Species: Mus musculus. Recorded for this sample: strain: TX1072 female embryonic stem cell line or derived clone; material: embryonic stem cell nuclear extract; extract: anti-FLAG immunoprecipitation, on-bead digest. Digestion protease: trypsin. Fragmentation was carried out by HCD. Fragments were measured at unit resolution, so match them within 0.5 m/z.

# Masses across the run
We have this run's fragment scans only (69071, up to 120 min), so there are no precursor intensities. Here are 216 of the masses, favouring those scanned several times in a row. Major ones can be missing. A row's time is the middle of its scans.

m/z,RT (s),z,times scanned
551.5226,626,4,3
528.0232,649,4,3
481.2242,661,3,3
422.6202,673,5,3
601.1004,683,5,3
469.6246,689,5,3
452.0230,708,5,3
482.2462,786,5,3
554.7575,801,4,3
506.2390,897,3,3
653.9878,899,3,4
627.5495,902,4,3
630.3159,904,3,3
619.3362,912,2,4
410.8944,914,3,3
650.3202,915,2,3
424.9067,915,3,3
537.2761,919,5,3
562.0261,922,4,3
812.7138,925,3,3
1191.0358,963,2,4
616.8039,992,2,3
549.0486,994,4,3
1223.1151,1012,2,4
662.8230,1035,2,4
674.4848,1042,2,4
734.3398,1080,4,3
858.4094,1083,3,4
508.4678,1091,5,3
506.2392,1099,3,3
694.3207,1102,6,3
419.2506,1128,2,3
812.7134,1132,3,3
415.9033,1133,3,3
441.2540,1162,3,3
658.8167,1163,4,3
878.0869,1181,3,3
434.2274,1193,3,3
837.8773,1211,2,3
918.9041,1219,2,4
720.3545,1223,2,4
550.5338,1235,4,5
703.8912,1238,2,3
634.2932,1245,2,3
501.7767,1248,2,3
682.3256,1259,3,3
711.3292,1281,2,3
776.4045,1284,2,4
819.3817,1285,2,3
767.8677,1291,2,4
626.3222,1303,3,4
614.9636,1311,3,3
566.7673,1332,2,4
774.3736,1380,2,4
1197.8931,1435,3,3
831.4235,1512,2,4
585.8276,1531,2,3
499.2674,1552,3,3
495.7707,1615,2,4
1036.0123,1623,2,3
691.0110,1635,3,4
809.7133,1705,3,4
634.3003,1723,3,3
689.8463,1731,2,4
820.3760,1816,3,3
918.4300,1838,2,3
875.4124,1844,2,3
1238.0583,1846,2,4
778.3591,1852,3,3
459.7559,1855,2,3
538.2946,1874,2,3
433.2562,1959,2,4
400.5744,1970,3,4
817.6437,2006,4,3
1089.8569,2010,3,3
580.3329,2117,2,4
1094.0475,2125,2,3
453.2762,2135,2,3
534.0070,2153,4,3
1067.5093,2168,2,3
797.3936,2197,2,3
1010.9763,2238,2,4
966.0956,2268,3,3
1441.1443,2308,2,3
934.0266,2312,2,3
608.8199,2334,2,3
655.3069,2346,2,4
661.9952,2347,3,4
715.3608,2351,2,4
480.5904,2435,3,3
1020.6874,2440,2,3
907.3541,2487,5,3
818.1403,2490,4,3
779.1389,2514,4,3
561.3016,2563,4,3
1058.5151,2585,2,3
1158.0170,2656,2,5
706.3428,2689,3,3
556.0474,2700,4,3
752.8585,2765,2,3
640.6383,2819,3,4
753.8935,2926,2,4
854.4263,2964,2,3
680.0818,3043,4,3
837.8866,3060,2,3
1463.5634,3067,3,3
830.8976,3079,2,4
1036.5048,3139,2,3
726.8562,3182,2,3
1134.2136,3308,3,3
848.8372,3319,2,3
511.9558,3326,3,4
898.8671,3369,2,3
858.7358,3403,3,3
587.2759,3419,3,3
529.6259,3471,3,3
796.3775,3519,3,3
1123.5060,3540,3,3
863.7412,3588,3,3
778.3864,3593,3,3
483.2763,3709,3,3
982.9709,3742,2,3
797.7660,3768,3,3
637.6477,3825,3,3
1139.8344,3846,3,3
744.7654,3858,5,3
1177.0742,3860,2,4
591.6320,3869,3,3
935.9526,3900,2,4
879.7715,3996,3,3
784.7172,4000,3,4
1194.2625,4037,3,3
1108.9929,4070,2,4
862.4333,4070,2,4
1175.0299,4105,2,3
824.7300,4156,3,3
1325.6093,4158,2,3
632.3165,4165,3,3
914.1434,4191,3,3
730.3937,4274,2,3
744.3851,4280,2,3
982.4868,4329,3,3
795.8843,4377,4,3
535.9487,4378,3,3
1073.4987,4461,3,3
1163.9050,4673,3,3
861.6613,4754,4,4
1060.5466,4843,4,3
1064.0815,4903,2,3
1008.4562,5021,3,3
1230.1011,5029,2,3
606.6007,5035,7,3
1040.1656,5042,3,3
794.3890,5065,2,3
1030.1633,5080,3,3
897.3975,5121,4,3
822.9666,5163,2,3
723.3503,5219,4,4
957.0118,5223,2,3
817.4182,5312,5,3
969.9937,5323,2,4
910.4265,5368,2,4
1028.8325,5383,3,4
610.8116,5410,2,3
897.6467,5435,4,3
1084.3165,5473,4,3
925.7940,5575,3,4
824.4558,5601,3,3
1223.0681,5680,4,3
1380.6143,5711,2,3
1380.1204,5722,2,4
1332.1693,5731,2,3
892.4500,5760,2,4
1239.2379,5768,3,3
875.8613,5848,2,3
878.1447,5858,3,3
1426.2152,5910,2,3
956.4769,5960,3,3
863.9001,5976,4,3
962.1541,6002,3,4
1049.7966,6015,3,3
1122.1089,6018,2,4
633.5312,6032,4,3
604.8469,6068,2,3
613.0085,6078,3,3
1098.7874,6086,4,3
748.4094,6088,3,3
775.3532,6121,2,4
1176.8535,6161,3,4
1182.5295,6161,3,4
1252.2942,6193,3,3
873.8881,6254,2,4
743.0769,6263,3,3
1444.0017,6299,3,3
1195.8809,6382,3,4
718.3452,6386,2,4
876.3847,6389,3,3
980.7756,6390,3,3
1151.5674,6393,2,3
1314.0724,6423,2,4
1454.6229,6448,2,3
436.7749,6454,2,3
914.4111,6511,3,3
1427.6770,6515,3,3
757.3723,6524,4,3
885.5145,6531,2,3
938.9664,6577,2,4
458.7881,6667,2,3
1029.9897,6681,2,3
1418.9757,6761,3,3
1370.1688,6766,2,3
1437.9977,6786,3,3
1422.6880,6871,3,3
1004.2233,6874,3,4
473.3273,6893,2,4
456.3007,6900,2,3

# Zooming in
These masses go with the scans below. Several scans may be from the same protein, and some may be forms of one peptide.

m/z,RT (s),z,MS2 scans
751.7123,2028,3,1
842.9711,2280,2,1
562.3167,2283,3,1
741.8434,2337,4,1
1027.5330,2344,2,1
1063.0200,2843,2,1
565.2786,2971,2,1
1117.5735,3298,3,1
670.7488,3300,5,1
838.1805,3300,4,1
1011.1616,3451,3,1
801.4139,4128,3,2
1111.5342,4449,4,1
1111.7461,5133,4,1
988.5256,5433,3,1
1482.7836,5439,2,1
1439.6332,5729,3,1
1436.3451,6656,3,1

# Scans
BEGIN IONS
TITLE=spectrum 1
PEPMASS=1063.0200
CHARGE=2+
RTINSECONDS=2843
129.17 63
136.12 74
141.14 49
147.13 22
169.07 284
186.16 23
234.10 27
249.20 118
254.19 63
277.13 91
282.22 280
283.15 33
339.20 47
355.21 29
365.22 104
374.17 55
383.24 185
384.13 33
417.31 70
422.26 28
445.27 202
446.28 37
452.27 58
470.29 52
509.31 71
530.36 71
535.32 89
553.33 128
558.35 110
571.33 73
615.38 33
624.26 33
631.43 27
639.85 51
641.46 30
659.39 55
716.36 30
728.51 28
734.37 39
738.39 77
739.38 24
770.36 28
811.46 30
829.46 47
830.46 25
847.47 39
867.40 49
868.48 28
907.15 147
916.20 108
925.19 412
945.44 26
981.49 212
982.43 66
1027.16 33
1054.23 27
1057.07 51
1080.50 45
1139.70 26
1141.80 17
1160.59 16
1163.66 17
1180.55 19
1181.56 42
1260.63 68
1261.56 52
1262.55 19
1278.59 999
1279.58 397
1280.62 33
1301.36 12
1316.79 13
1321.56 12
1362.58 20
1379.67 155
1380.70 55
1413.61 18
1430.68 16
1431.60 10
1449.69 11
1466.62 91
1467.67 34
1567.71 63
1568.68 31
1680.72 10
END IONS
Fragment matches:
  129.17 y1-H2O
  147.13 y1
  234.10 y2
  249.20 a2
  277.13 b2
  374.17 b3
  417.31 a4
  422.26 y4
  445.27 b4
  446.28 b4 isotope
  509.31 y5
  530.36 a5
  558.35 b5
  624.26 y6
  631.43 a6
  639.85 y12++
  641.46 b6-H2O
  659.39 b6
  728.51 b7-H2O
  738.39 y7
  739.38 y7 isotope
  829.46 b8-H2O
  847.47 b8
  867.40 y8
  868.48 y8 isotope
  916.20 y18-H2O++
  925.19 y18++
  981.49 y9
  982.43 y9 isotope
  1054.23 parent-H2O++
  1080.50 y10
  1181.56 y11
  1260.63 y12-H2O
  1278.59 y12
  1279.58 y12 isotope
  1362.58 y13-NH3
  1379.67 y13
  1380.70 y13 isotope
  1449.69 y14-NH3
  1466.62 y14
  1467.67 y14 isotope
  1567.71 y15
  1568.68 y15 isotope
Leading candidate: YLPAITSTPTVNENDSSTSK [0.99]
From: Pericentriolar material 1 protein (Pcm1, Q9R0L6)

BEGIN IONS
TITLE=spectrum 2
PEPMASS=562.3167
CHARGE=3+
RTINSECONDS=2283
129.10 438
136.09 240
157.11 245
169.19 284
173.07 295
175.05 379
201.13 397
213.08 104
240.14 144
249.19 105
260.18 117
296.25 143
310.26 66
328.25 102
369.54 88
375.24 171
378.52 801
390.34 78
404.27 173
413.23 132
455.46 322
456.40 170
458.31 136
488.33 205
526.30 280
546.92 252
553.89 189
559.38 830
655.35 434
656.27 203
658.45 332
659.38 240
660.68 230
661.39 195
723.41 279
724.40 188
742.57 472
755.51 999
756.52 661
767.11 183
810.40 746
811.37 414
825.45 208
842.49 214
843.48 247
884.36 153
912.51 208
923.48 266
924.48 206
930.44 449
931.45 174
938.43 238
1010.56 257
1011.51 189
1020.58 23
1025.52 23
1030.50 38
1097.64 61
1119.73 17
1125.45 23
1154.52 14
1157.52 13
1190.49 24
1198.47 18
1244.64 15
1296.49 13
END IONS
Fragment matches:
  129.10 a1
  157.11 y1-H2O
  175.05 y1
  328.25 b6++
  375.24 y3
  378.52 y7++ or b7++
  455.46 b4
  488.33 y4
  526.30 b5
  559.38 y5
  655.35 b6
  656.27 b6 isotope
  658.45 y6
  755.51 y7
  842.49 y8
  843.48 b8
  912.51 b9-H2O or y9-NH3
  930.44 b9
  931.45 b9 isotope
  1030.50 y10
Leading candidate: RQGLAETSSPVAISLR [0.99]
From: Pericentriolar material 1 protein (Pcm1, Q9R0L6)

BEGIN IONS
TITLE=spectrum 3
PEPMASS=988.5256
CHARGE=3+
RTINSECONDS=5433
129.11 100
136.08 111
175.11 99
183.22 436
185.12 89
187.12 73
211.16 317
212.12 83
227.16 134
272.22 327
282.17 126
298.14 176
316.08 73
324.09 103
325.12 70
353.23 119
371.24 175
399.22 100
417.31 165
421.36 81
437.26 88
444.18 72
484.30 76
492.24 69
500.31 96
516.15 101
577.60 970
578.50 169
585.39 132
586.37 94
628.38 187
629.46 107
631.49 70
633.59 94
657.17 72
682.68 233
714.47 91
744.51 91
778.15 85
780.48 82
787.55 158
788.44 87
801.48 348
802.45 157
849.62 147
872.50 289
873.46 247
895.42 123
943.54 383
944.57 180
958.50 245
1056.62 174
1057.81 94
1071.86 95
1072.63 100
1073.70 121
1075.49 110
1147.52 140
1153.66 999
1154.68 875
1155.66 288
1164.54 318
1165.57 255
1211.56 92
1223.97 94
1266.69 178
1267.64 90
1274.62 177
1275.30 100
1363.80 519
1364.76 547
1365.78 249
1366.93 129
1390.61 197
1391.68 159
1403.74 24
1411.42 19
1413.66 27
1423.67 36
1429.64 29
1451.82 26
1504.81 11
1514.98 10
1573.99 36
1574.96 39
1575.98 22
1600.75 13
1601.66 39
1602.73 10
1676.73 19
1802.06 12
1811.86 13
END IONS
Fragment matches:
  175.11 y1
  185.12 b2-H2O
  272.22 y2
  298.14 b3-H2O
  316.08 b3
  353.23 y3-H2O
  371.24 y3
  399.22 b4-H2O
  417.31 b4
  484.30 y4
  500.31 b5-H2O
  577.60 y11++
  585.39 y5
  631.49 b12++
  682.68 y13++
  714.47 y6
  744.51 b14++
  787.55 y15++
  801.48 y7
  802.45 y7 isotope
  849.62 b16++
  872.50 y8
  943.54 y9
  944.57 y9 isotope
  1056.62 y10
  1057.81 y10 isotope
  1147.52 b11-NH3
  1153.66 y11
  1154.68 y11 isotope
  1164.54 b11
  1165.57 b11 isotope
  1223.97 y23++
  1266.69 y12
  1267.64 y12 isotope
  1274.62 y24++
  1363.80 y13
  1364.76 y13 isotope
  1390.61 b13
  1391.68 b13 isotope
  1573.99 y15
  1574.96 y15 isotope
  1600.75 b15
Leading candidate: DSLTTTDSSKQPEPLPLPLAASETLVPR [0.99]
From: Pericentriolar material 1 protein (Pcm1, Q9R0L6)

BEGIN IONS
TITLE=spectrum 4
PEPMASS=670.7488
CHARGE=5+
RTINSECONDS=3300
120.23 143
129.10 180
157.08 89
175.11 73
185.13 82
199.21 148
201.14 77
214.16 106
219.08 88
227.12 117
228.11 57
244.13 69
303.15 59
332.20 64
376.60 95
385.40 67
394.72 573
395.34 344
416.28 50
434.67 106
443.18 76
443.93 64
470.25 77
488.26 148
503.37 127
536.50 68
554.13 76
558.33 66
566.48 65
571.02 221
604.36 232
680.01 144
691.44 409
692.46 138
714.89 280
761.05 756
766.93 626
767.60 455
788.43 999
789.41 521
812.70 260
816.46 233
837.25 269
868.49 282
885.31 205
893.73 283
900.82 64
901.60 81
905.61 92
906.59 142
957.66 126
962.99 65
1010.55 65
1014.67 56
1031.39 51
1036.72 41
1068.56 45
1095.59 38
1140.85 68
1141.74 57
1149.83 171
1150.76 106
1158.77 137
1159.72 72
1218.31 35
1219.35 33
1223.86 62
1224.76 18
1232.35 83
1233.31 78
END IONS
Fragment matches:
  120.23 Imm-F
  157.08 y1-H2O
  175.11 y1
  219.08 a2
  303.15 y2
  416.28 y3
  470.25 b4-H2O
  488.26 b4
  503.37 y4
  604.36 y5
  691.44 y6
  692.46 y6 isotope
  714.89 b18+++
  788.43 y7
  789.41 y7 isotope
  957.66 b16++
  1014.67 b17++
  1149.83 b20-H2O++
  1158.77 b20++
  1232.35 b21++
Leading candidate: MDKLLGELHNLRDQHLNNSSFVPSTSLQR [0.99]
From: Pericentriolar material 1 protein (Pcm1, Q9R0L6)

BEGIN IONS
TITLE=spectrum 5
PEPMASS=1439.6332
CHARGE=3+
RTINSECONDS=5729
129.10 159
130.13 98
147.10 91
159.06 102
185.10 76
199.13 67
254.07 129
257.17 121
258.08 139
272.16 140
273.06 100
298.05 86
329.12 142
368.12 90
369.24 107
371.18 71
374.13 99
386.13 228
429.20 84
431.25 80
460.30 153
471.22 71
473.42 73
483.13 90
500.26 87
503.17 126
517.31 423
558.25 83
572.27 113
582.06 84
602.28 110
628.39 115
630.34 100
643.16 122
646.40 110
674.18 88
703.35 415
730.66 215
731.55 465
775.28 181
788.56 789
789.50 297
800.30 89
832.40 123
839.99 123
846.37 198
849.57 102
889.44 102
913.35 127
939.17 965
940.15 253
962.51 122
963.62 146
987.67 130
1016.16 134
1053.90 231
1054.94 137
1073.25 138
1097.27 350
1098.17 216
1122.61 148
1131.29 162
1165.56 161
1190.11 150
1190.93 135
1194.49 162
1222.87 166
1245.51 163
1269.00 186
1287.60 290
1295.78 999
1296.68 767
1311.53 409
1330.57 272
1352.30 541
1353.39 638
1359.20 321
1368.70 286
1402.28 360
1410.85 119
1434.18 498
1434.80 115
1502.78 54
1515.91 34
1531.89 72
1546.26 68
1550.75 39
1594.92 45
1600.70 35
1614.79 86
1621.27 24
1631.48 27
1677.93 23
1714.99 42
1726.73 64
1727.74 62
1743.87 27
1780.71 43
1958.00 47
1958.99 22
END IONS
Fragment matches:
  129.10 y1-H2O
  147.10 y1
  159.06 Imm-W
  257.17 y2-H2O
  258.08 y2-NH3
  369.24 b5-H2O
  386.13 y3-NH3
  460.30 y4
  500.26 y5-NH3
  517.31 y5
  703.35 y6
  788.56 y13++
  832.40 y7
  889.44 b9
  913.35 b17++
  939.17 y16++
  963.62 y8
  1053.90 b19-H2O++ or y18++
  1097.27 y19++
  1190.11 y20++
  1287.60 y11-NH3
  1295.78 y22++
  1352.30 y23++
  1614.79 b15
  1677.93 b30++
  1714.99 y29++
  1958.00 b35++
Leading candidate: (carb)-ATGGGPFEEVMHDQDLPNWSNDSVDDRLNNMEWGGQQK [0.75]
From: Pericentriolar material 1 protein (Pcm1, Q9R0L6), if the peptide is right

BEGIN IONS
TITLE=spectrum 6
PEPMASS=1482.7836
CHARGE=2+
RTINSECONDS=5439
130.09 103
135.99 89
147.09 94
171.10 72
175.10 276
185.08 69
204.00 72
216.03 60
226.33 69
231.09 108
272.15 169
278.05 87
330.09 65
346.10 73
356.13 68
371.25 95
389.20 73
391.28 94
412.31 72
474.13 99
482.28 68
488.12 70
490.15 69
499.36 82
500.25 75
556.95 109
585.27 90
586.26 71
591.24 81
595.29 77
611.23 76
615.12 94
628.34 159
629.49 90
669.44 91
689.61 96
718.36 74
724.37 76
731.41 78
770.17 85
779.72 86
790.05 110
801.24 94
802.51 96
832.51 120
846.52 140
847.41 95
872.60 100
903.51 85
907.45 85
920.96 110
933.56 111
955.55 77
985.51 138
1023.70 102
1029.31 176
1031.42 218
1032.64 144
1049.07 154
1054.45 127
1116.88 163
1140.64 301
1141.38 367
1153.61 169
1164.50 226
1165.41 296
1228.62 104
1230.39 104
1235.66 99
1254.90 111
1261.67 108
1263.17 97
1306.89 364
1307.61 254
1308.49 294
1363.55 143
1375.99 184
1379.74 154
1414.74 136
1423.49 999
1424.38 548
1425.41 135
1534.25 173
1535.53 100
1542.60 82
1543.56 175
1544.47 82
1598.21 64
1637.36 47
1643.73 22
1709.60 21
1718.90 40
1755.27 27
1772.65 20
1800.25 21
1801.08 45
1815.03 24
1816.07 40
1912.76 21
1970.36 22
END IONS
Fragment matches:
  175.10 y1
  185.08 b2-H2O
  272.15 y2
  371.25 y3
  389.20 a4
  490.15 a5
  585.27 y5
  591.24 a6
  872.60 y8
  955.55 y18-H2O++
  1153.61 y11
  1164.50 b11
  1261.67 b12
Leading candidate: DSLTTTDSSKQPEPLPLPLAASETLVPR via the M+1 peak [0.60]
From: Pericentriolar material 1 protein (Pcm1, Q9R0L6), if the peptide is right

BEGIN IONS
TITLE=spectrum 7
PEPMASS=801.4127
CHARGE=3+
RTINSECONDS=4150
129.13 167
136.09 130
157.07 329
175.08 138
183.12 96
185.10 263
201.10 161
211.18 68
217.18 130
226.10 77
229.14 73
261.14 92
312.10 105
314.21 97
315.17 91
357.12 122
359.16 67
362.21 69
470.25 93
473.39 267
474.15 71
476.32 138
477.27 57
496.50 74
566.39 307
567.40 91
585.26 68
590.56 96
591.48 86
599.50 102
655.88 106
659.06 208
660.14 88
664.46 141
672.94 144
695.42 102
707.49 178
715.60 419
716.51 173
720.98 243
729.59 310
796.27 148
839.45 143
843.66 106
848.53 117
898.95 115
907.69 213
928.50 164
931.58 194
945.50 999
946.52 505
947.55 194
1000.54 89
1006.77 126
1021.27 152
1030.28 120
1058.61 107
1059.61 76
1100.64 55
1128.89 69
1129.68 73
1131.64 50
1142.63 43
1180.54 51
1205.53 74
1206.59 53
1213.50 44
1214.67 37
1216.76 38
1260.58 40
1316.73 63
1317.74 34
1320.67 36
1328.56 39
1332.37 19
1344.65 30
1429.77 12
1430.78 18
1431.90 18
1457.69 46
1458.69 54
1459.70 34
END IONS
Fragment matches:
  129.13 y1-H2O
  157.07 b3++
  261.14 y2
  312.10 b3
  359.16 y6++
  362.21 y3
  473.39 y8++
  476.32 y4
  477.27 y4 isotope
  590.56 b10-H2O++
  599.50 b10++
  672.94 b11++
  729.59 b12++
  839.45 b7
  843.66 b14++
  848.53 y7
  898.95 b15-NH3++ or b15-H2O++
  907.69 b15++
  928.50 y8-NH3
  945.50 y8
  946.52 y8 isotope
  1021.27 b17++
  1058.61 y9
  1059.61 y9 isotope
  1128.89 b19++
  1180.54 b10-NH3
  1205.53 y10
  1206.59 y10 isotope
  1344.65 b11
  1457.69 b12
Leading candidate: (pyro)-QLSENRKPFNFLPMQINTNK [0.99]
From: Pericentriolar material 1 protein (Pcm1, Q9R0L6)

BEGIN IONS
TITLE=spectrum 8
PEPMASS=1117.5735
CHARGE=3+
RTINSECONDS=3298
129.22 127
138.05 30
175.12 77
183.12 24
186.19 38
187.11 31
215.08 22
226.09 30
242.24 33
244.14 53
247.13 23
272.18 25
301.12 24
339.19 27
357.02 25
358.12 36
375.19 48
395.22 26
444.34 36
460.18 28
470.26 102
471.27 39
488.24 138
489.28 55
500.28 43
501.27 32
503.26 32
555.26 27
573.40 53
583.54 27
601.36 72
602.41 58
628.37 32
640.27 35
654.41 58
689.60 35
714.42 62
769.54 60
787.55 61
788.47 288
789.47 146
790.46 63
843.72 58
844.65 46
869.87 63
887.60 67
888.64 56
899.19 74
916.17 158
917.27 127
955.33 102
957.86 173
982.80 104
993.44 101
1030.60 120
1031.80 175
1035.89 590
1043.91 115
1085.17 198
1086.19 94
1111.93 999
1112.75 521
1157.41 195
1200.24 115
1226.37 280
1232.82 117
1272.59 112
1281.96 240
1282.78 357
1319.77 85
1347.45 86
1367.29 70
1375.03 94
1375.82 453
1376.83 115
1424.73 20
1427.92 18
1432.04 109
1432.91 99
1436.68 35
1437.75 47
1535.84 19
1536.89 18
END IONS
Fragment matches:
  175.12 y1
  247.13 b2
  358.12 b3-NH3
  375.19 b3
  444.34 y8++
  470.26 b4-H2O
  488.24 b4
  489.28 b4 isotope
  503.26 y4
  601.36 b5
  640.27 b6-H2O
  769.54 b7-H2O
  787.55 b7
  788.47 y7
  789.47 y7 isotope
  955.33 y25+++
  957.86 b16++
  1035.89 y27+++
  1043.91 y18++
  1111.93 parent-H2O+++
  1157.41 y20++
  1226.37 y21++
  1232.82 b21++
  1281.96 b22++
  1282.78 y22++
  1347.45 y23++
  1375.82 y24++
  1432.04 y25++
  1436.68 y13
  1535.84 b13
  1536.89 b13 isotope
Leading candidate: MDKLLGELHNLRDQ(deam)HLNNSSFVPSTSLQR [0.30]; else MDKLLGELHNLRDQHLN(deam)NSSFVPSTSLQR [0.25]; else MDKLLGELHNLRDQHLNN(deam)SSFVPSTSLQR [0.20]; else MDKLLGELHN(deam)LRDQHLNNSSFVPSTSLQR [0.10]
Localization is not certain.
From: Pericentriolar material 1 protein (Pcm1, Q9R0L6)

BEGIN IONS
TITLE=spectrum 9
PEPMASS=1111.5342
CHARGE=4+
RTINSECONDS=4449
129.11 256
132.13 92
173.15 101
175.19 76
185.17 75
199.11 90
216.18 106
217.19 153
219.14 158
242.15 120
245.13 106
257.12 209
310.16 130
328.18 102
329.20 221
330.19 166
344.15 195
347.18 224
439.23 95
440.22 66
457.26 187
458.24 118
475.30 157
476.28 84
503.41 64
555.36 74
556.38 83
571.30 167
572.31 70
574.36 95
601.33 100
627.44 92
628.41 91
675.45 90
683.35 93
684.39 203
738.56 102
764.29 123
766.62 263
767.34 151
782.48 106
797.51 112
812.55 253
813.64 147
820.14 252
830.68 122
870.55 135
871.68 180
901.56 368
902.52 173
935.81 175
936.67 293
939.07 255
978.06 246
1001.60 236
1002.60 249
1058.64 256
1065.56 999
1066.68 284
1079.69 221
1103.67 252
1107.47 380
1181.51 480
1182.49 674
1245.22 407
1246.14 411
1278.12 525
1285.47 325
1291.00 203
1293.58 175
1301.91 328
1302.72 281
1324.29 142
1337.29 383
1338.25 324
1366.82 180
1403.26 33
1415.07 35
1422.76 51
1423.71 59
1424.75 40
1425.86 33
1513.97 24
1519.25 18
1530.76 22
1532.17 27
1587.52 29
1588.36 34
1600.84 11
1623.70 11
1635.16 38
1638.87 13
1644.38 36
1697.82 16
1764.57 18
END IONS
Fragment matches:
  132.13 y1
  217.19 a2
  219.14 y2
  245.13 b2
  329.20 y3-H2O
  347.18 y3
  457.26 y5-H2O
  475.30 y5
  503.41 b4
  556.38 y6-H2O
  574.36 y6
  675.45 y7
  820.14 b14++
  830.68 b21+++
  870.55 b7-H2O
  871.68 b15++
  901.56 y9
  902.52 y9 isotope
  978.06 y19++ or b26+++
  1001.60 b17++
  1002.60 b8
  1065.56 b18++
  1181.51 b31+++
  1245.22 b21++
  1278.12 y24-H2O++
  1291.00 b34+++
  1301.91 b22++
  1337.29 b23++
  1403.26 y26++
  1422.76 b25++
  1587.52 y30-H2O++
  1638.87 b14
Leading candidate: MIEEEQKNHLSGEICEMQTEELAGNSQILKEPETVGAQSI [0.99]
From: Pericentriolar material 1 protein (Pcm1, Q9R0L6)

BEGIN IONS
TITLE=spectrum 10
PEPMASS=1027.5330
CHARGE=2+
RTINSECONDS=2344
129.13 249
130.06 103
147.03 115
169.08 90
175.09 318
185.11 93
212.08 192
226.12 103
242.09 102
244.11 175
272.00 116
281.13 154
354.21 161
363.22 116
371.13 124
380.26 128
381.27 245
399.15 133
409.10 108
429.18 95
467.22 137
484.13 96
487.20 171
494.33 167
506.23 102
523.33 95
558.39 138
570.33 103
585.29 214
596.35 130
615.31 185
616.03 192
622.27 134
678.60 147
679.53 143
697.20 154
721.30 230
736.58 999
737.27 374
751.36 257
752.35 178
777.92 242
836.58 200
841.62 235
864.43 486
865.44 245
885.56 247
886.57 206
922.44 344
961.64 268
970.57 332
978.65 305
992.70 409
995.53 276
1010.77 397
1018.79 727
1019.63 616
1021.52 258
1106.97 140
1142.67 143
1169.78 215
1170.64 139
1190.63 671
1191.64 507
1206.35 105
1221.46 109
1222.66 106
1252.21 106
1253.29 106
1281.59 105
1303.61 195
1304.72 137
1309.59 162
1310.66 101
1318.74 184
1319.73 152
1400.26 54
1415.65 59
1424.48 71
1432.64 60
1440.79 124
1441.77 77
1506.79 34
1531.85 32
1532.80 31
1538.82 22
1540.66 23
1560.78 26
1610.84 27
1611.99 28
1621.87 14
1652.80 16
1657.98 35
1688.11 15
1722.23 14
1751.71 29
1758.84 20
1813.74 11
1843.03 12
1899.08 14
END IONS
Fragment matches:
  129.13 y1-H2O
  147.03 y1
  212.08 b2
  281.13 b3-H2O
  363.22 y3-H2O
  380.26 b4-H2O
  381.27 y3
  467.22 b5-H2O
  494.33 y4
  622.27 y5
  721.30 y6 or y12++
  751.36 b7
  864.43 b8
  865.44 b8 isotope
  922.44 y16++
  970.57 y17++
  978.65 y8
  1018.79 parent-H2O++
  1190.63 y10
  1191.64 y10 isotope
  1303.61 y11
  1304.72 y11 isotope
  1415.65 b13-NH3
  1432.64 b13
  1440.79 y12
  1441.77 y12 isotope
  1560.78 b14
  1843.03 y16
Leading candidate: NPSVSEHLPDEKVQLFSK [0.99]
From: Pericentriolar material 1 protein (Pcm1, Q9R0L6)

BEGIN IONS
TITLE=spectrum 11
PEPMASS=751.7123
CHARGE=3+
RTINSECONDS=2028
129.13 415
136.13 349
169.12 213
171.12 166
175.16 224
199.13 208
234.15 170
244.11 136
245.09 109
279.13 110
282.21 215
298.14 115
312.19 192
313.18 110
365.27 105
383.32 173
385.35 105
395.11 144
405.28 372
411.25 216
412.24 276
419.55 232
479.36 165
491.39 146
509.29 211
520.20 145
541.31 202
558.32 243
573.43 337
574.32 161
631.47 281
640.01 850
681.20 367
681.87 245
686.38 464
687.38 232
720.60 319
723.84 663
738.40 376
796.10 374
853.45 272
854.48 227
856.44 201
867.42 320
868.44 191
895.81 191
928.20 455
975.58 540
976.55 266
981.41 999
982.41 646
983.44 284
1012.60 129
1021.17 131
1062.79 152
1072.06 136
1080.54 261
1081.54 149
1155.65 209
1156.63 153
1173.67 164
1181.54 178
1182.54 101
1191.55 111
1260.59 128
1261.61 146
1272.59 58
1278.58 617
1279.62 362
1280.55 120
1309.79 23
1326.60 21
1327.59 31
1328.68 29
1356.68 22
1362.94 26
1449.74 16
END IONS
Against scan 1, this peptide measures about 128.09 Da heavier. Shared peaks include scan 1's y5, y7, y8, y9, y10, y11, y12 and y12++. Shifted by that mass: scan 1's b2 to 405.28 (b3 here), b4 to 573.43 (b5 here), b5 to 686.38 (b6 here), b8 to 975.58 (b9 here).
Fragment matches:
  129.13 y1-H2O
  136.13 Imm-Y
  234.15 y2
  405.28 b3
  509.29 y5
  573.43 b5
  574.32 b5 isotope
  640.01 y12++
  686.38 b6
  687.38 b6 isotope
  738.40 y7
  856.44 b8-H2O
  867.42 y8
  868.44 y8 isotope
  975.58 b9
  976.55 b9 isotope
  981.41 y9
  982.41 y9 isotope
  1080.54 y10
  1081.54 y10 isotope
  1155.65 b11-H2O
  1156.63 b11-H2O isotope
  1173.67 b11
  1181.54 y11
  1182.54 y11 isotope
  1260.59 y12-H2O
  1261.61 y12-NH3
  1272.59 b12
  1278.58 y12
  1279.62 y12 isotope
  1449.74 y14-NH3
Leading candidate: KYLPAITSTPTVNENDSSTSK [0.99]
From: Pericentriolar material 1 protein (Pcm1, Q9R0L6)

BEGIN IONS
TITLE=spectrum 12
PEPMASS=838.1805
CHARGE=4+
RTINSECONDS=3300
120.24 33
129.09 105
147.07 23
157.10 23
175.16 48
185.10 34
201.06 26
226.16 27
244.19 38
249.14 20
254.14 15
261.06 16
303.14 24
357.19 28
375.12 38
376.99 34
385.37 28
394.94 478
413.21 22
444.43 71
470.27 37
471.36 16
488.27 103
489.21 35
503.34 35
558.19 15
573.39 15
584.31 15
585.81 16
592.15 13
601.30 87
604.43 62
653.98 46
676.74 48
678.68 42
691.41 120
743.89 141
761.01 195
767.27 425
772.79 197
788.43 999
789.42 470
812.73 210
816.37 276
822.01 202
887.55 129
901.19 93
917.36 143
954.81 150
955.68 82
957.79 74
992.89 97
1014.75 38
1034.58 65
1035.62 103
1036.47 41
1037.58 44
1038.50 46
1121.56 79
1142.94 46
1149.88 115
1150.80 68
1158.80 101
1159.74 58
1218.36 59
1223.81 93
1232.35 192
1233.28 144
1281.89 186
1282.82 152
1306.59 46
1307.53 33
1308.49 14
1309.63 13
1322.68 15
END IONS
The same neutral mass as scan 4, in a different charge state and at about the same time. Shared peaks include that scan's b20++, b21++, y1, y2, y4, y5, y6 and y7.
Fragment matches:
  120.24 Imm-F
  157.10 y1-H2O
  175.16 y1
  303.14 y2
  357.19 b3-H2O
  375.12 b3
  444.43 y8++
  470.27 b4-H2O
  471.36 b4-H2O isotope
  488.27 b4
  489.21 b4 isotope
  503.34 y4
  601.30 b5
  604.43 y5
  691.41 y6
  743.89 b19+++
  772.79 b20+++
  788.43 y7
  789.42 y7 isotope
  822.01 b21+++
  887.55 y8
  901.19 b15++
  917.36 y24+++
  954.81 y25+++
  957.79 b16++
  992.89 y26+++
  1014.75 b17++
  1034.58 y9
  1037.58 b9
  1121.56 y10
  1149.88 b20-H2O++
  1158.80 b20++
  1232.35 b21++
  1281.89 b22++
  1322.68 y12
Leading candidate: MDKLLGELHNLRDQHLNNSSFVPSTSLQR [0.99]
From: Pericentriolar material 1 protein (Pcm1, Q9R0L6)

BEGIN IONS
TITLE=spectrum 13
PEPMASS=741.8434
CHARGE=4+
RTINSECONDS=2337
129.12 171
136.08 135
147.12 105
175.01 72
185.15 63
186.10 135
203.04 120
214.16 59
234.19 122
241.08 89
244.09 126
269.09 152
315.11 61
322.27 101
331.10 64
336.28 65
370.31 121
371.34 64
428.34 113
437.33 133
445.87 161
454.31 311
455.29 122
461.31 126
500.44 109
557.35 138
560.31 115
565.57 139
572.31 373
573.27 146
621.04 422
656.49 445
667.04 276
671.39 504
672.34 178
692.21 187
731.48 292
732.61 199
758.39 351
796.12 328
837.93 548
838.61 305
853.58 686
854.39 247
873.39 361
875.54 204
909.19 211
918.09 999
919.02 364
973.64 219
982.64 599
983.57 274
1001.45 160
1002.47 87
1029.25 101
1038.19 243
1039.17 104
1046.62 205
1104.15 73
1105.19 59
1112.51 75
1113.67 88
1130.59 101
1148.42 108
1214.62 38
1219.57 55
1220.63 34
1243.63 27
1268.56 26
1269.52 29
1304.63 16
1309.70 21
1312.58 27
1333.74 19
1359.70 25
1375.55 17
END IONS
Fragment matches:
  129.12 y1-H2O
  147.12 y1
  186.10 a2 or b3++
  214.16 b2
  234.19 y2
  331.10 y6++
  336.28 b6++
  370.31 b3
  437.33 b8++
  461.31 y4
  557.35 y5-NH3
  572.31 b5
  573.27 b5 isotope
  667.04 y12++
  671.39 b6
  672.34 b6 isotope
  731.48 y13++
  758.39 b7
  796.12 y14++
  853.58 y15++
  873.39 b8
  909.19 y16-H2O++
  918.09 y16++ or y24+++
  982.64 y17++
  1001.45 b9
  1002.47 b9 isotope
  1046.62 y18++
  1104.15 y19++
  1112.51 b10-H2O
  1130.59 b10
  1243.63 b22-H2O++
  1309.70 b23++
Leading candidate: NVRSDVSDQEEDEESERCPVSINLSK [0.99]
From: Pericentriolar material 1 protein (Pcm1, Q9R0L6)

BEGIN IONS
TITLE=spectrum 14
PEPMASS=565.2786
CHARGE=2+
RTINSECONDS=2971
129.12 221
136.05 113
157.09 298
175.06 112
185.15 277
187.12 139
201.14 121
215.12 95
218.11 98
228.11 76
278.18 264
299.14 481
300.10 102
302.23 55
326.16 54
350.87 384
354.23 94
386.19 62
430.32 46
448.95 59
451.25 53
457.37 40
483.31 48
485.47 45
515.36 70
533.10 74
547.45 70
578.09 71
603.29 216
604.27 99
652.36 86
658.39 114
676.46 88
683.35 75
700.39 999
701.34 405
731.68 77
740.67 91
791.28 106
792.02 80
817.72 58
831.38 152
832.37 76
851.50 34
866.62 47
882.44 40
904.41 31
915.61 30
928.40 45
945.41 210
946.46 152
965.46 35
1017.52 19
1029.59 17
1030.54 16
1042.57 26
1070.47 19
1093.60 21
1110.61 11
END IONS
Fragment matches:
  157.09 a2 or y1-H2O
  175.06 y1
  185.15 b2
  278.18 y2
  299.14 b3
  302.23 y5++
  350.87 y6++
  430.32 b4
  603.29 y5
  604.27 y5 isotope
  683.35 y6-NH3
  700.39 y6
  701.34 y6 isotope
  831.38 y7
  832.37 y7 isotope
  928.40 y8-NH3
  945.41 y8
  946.46 y8 isotope
Leading candidate: ALNMPPLDCR [0.99]
From: Pericentriolar material 1 protein (Pcm1, Q9R0L6)

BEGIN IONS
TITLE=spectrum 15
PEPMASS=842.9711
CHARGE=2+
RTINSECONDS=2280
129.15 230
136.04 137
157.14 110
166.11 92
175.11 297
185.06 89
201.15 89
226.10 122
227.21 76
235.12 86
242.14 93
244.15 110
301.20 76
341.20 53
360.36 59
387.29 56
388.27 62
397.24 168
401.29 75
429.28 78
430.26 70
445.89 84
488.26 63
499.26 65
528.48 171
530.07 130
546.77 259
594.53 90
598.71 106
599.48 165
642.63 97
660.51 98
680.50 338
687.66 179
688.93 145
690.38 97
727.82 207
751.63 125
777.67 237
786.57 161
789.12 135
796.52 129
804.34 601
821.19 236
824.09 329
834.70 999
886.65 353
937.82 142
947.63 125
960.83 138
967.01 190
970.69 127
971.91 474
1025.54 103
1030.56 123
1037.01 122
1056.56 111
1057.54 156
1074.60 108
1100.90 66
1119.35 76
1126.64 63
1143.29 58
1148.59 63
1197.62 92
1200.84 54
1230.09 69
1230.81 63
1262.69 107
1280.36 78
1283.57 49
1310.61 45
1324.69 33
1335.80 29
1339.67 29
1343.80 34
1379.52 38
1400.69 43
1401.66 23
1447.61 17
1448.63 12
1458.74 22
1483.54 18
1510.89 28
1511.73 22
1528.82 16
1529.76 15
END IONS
The same neutral mass as scan 2, in a different charge state and at about the same time. Shared peaks include that scan's y1, y4 and y10.
Fragment matches:
  129.15 a1
  157.14 y1-H2O
  175.11 y1
  488.26 y4
  599.48 b12++
  1030.56 y10
  1126.64 b11
  1197.62 b12
  1230.81 y12
  1310.61 b13
  1343.80 y13
  1400.69 y14
  1401.66 y14 isotope
  1528.82 y15
  1529.76 y15 isotope
Leading candidate: RQGLAETSSPVAISLR [0.99]
From: Pericentriolar material 1 protein (Pcm1, Q9R0L6)

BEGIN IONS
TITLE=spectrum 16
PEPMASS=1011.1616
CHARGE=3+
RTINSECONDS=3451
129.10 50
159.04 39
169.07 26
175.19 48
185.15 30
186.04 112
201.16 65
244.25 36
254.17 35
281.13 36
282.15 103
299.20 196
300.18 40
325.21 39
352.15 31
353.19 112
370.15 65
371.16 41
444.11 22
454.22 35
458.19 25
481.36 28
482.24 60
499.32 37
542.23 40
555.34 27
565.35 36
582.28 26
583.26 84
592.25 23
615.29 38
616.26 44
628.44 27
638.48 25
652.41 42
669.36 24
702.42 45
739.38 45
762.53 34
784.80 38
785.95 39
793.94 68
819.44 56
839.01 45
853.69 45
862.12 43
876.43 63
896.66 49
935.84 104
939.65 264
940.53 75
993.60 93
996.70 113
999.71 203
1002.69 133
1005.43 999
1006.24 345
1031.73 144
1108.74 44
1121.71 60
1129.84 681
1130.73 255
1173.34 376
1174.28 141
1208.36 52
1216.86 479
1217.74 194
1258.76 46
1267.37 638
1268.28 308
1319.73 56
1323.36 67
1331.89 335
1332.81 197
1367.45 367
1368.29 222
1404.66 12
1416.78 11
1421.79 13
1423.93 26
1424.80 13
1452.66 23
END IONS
Fragment matches:
  169.07 b2-NH3
  175.19 y1
  186.04 b2
  281.13 b3-H2O
  282.15 b3-NH3
  299.20 b3
  352.15 b4-H2O
  353.19 b4-NH3
  370.15 b4
  482.24 b5-NH3
  499.32 b5
  582.28 b6-H2O
  583.26 b6-NH3
  615.29 y5
  819.44 y7
  939.65 y17++
  993.60 b20++
  1005.43 parent-H2O+++
  1031.73 y19++
  1129.84 y21++
  1173.34 y22++
  1216.86 y23++
  1267.37 y24++
  1319.73 y12
  1331.89 y25++
  1367.45 y26++
  1423.93 y27++
Leading candidate: QGLAETSSPVAISLRSDGSENLCTPQQSR [0.99]
From: Pericentriolar material 1 protein (Pcm1, Q9R0L6)

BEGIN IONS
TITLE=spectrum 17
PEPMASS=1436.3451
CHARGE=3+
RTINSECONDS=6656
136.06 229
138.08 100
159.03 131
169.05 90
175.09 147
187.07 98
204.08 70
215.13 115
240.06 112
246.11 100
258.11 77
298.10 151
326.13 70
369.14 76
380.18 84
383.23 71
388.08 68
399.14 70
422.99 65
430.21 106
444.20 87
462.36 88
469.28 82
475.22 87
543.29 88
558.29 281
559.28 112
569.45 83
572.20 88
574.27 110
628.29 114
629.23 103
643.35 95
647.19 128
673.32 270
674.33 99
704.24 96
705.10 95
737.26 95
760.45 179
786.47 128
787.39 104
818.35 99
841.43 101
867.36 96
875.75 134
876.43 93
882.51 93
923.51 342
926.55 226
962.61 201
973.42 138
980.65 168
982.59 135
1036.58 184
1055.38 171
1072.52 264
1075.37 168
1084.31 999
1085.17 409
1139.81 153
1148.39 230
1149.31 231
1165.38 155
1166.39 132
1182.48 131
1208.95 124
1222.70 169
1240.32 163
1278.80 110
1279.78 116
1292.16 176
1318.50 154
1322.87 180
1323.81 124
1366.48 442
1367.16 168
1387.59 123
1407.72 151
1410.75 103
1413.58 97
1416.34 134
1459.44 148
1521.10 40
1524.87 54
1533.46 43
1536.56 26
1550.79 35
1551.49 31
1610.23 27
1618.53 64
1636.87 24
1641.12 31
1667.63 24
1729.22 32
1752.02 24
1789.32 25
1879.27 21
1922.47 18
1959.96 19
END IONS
Fragment matches:
  169.05 b2-H2O
  175.09 y1
  187.07 b2
  246.11 y2
  298.10 b3-H2O
  430.21 y4
  444.20 b4
  462.36 y8++
  558.29 y5 or b5
  673.32 y6 or b6
  786.47 y7
  841.43 b8-H2O
  923.51 y8
  926.55 y17++
  973.42 b9
  1036.58 y9
  1055.38 b10-NH3
  1072.52 b10
  1084.31 y20++
  1278.80 b24++
  1322.87 y24++
  1366.48 y25++
  1407.72 y13
  1459.44 y27++
  1524.87 y28++
  1667.63 y31++
  1752.02 b33-H2O++
Leading candidate: VSEQNDADNVSVMSVSSNFEPFATDDLGNTVIHLDQALAR via the M+1 peak [0.35]; else VSEQNDADNVSVMSVSSN(deam)FEPFATDDLGNTVIHLDQALAR [0.20]
Deamidation and a 13C precursor both add about 1 Da.
From: Pericentriolar material 1 protein (Pcm1, Q9R0L6), if the peptide is right

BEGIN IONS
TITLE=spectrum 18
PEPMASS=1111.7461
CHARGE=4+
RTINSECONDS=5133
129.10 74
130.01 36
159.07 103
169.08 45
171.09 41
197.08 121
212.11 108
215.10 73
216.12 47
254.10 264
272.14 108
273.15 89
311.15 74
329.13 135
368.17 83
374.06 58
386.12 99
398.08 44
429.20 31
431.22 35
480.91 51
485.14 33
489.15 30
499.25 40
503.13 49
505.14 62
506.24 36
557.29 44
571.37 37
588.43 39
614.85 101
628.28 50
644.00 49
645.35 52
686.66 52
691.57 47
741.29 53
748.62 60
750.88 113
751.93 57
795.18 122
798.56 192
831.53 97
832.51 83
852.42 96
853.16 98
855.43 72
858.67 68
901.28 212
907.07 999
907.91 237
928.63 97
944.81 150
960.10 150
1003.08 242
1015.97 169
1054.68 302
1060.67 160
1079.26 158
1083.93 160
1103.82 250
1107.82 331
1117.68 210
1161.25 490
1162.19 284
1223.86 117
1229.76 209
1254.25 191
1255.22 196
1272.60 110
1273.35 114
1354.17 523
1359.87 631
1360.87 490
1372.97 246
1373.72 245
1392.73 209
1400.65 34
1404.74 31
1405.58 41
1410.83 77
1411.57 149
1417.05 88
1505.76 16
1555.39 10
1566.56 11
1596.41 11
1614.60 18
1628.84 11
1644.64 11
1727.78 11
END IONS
Fragment matches:
  129.10 y1-H2O
  159.07 Imm-W
  197.08 b2-H2O
  215.10 b2
  254.10 b3-H2O
  272.14 b3
  311.15 b4-H2O
  329.13 b4
  368.17 b5-H2O
  386.12 b5
  480.91 y8++
  571.37 y5-NH3
  588.43 y5
  645.35 y6
  741.29 b8-H2O
  795.18 y13++
  831.53 y7
  852.42 y14++
  907.07 y23+++
  944.81 y24+++
  1003.08 y17++
  1060.67 y18++
  1117.68 y19++
  1161.25 y20++
  1254.25 y21++
  1255.22 b23-H2O++
  1272.60 y32+++
  1359.87 y23++
  1372.97 y35+++
  1410.83 y37+++
Leading candidate: (ac)-ATGGGPFEEVMHDQDLPNWSNDSVDDRLNNMEWGGQQKK [0.99]
From: Pericentriolar material 1 protein (Pcm1, Q9R0L6)

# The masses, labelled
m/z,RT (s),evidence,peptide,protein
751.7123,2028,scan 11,KYLPAITSTPTVNENDSSTSK,Pcm1
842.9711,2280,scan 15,RQGLAETSSPVAISLR,Pcm1
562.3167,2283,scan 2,RQGLAETSSPVAISLR,Pcm1
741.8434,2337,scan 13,NVRSDVSDQEEDEESERCPVSINLSK,Pcm1
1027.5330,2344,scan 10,NPSVSEHLPDEKVQLFSK,Pcm1
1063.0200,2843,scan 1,YLPAITSTPTVNENDSSTSK,Pcm1
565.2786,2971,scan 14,ALNMPPLDCR,Pcm1
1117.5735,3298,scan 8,MDKLLGELHNLRDQ(deam)HLNNSSFVPSTSLQR (site uncertain),Pcm1
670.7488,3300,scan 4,MDKLLGELHNLRDQHLNNSSFVPSTSLQR,Pcm1
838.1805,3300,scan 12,MDKLLGELHNLRDQHLNNSSFVPSTSLQR,Pcm1
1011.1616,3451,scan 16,QGLAETSSPVAISLRSDGSENLCTPQQSR,Pcm1
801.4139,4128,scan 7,(pyro)-QLSENRKPFNFLPMQINTNK,Pcm1
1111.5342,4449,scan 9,MIEEEQKNHLSGEICEMQTEELAGNSQILKEPETVGAQSI,Pcm1
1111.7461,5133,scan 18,(ac)-ATGGGPFEEVMHDQDLPNWSNDSVDDRLNNMEWGGQQKK,Pcm1
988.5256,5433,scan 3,DSLTTTDSSKQPEPLPLPLAASETLVPR,Pcm1
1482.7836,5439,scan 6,DSLTTTDSSKQPEPLPLPLAASETLVPR via the M+1 peak (uncertain),"Pcm1, if the peptide is right"
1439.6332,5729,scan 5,(carb)-ATGGGPFEEVMHDQDLPNWSNDSVDDRLNNMEWGGQQK (uncertain),"Pcm1, if the peptide is right"
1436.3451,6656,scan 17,VSEQNDADNVSVMSVSSNFEPFATDDLGNTVIHLDQALAR via the M+1 peak (only a guess),"Pcm1, if the peptide is right"

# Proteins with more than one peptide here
- Scans 1, 2, 3, 4, 7, 8, 9, 10, 11, 12, 13, 14, 15, 16 and 18: 12 peptides of Pericentriolar material 1 protein (Pcm1, Q9R0L6). These scans cover residues 2-40, 133-152, 382-399, 410-438, 599-608, 785-805, 851-880, 1763-1788, 1891-1918 and 1986-2025 of its 2025 residues. Scans 5, 6 and 17 may belong here too.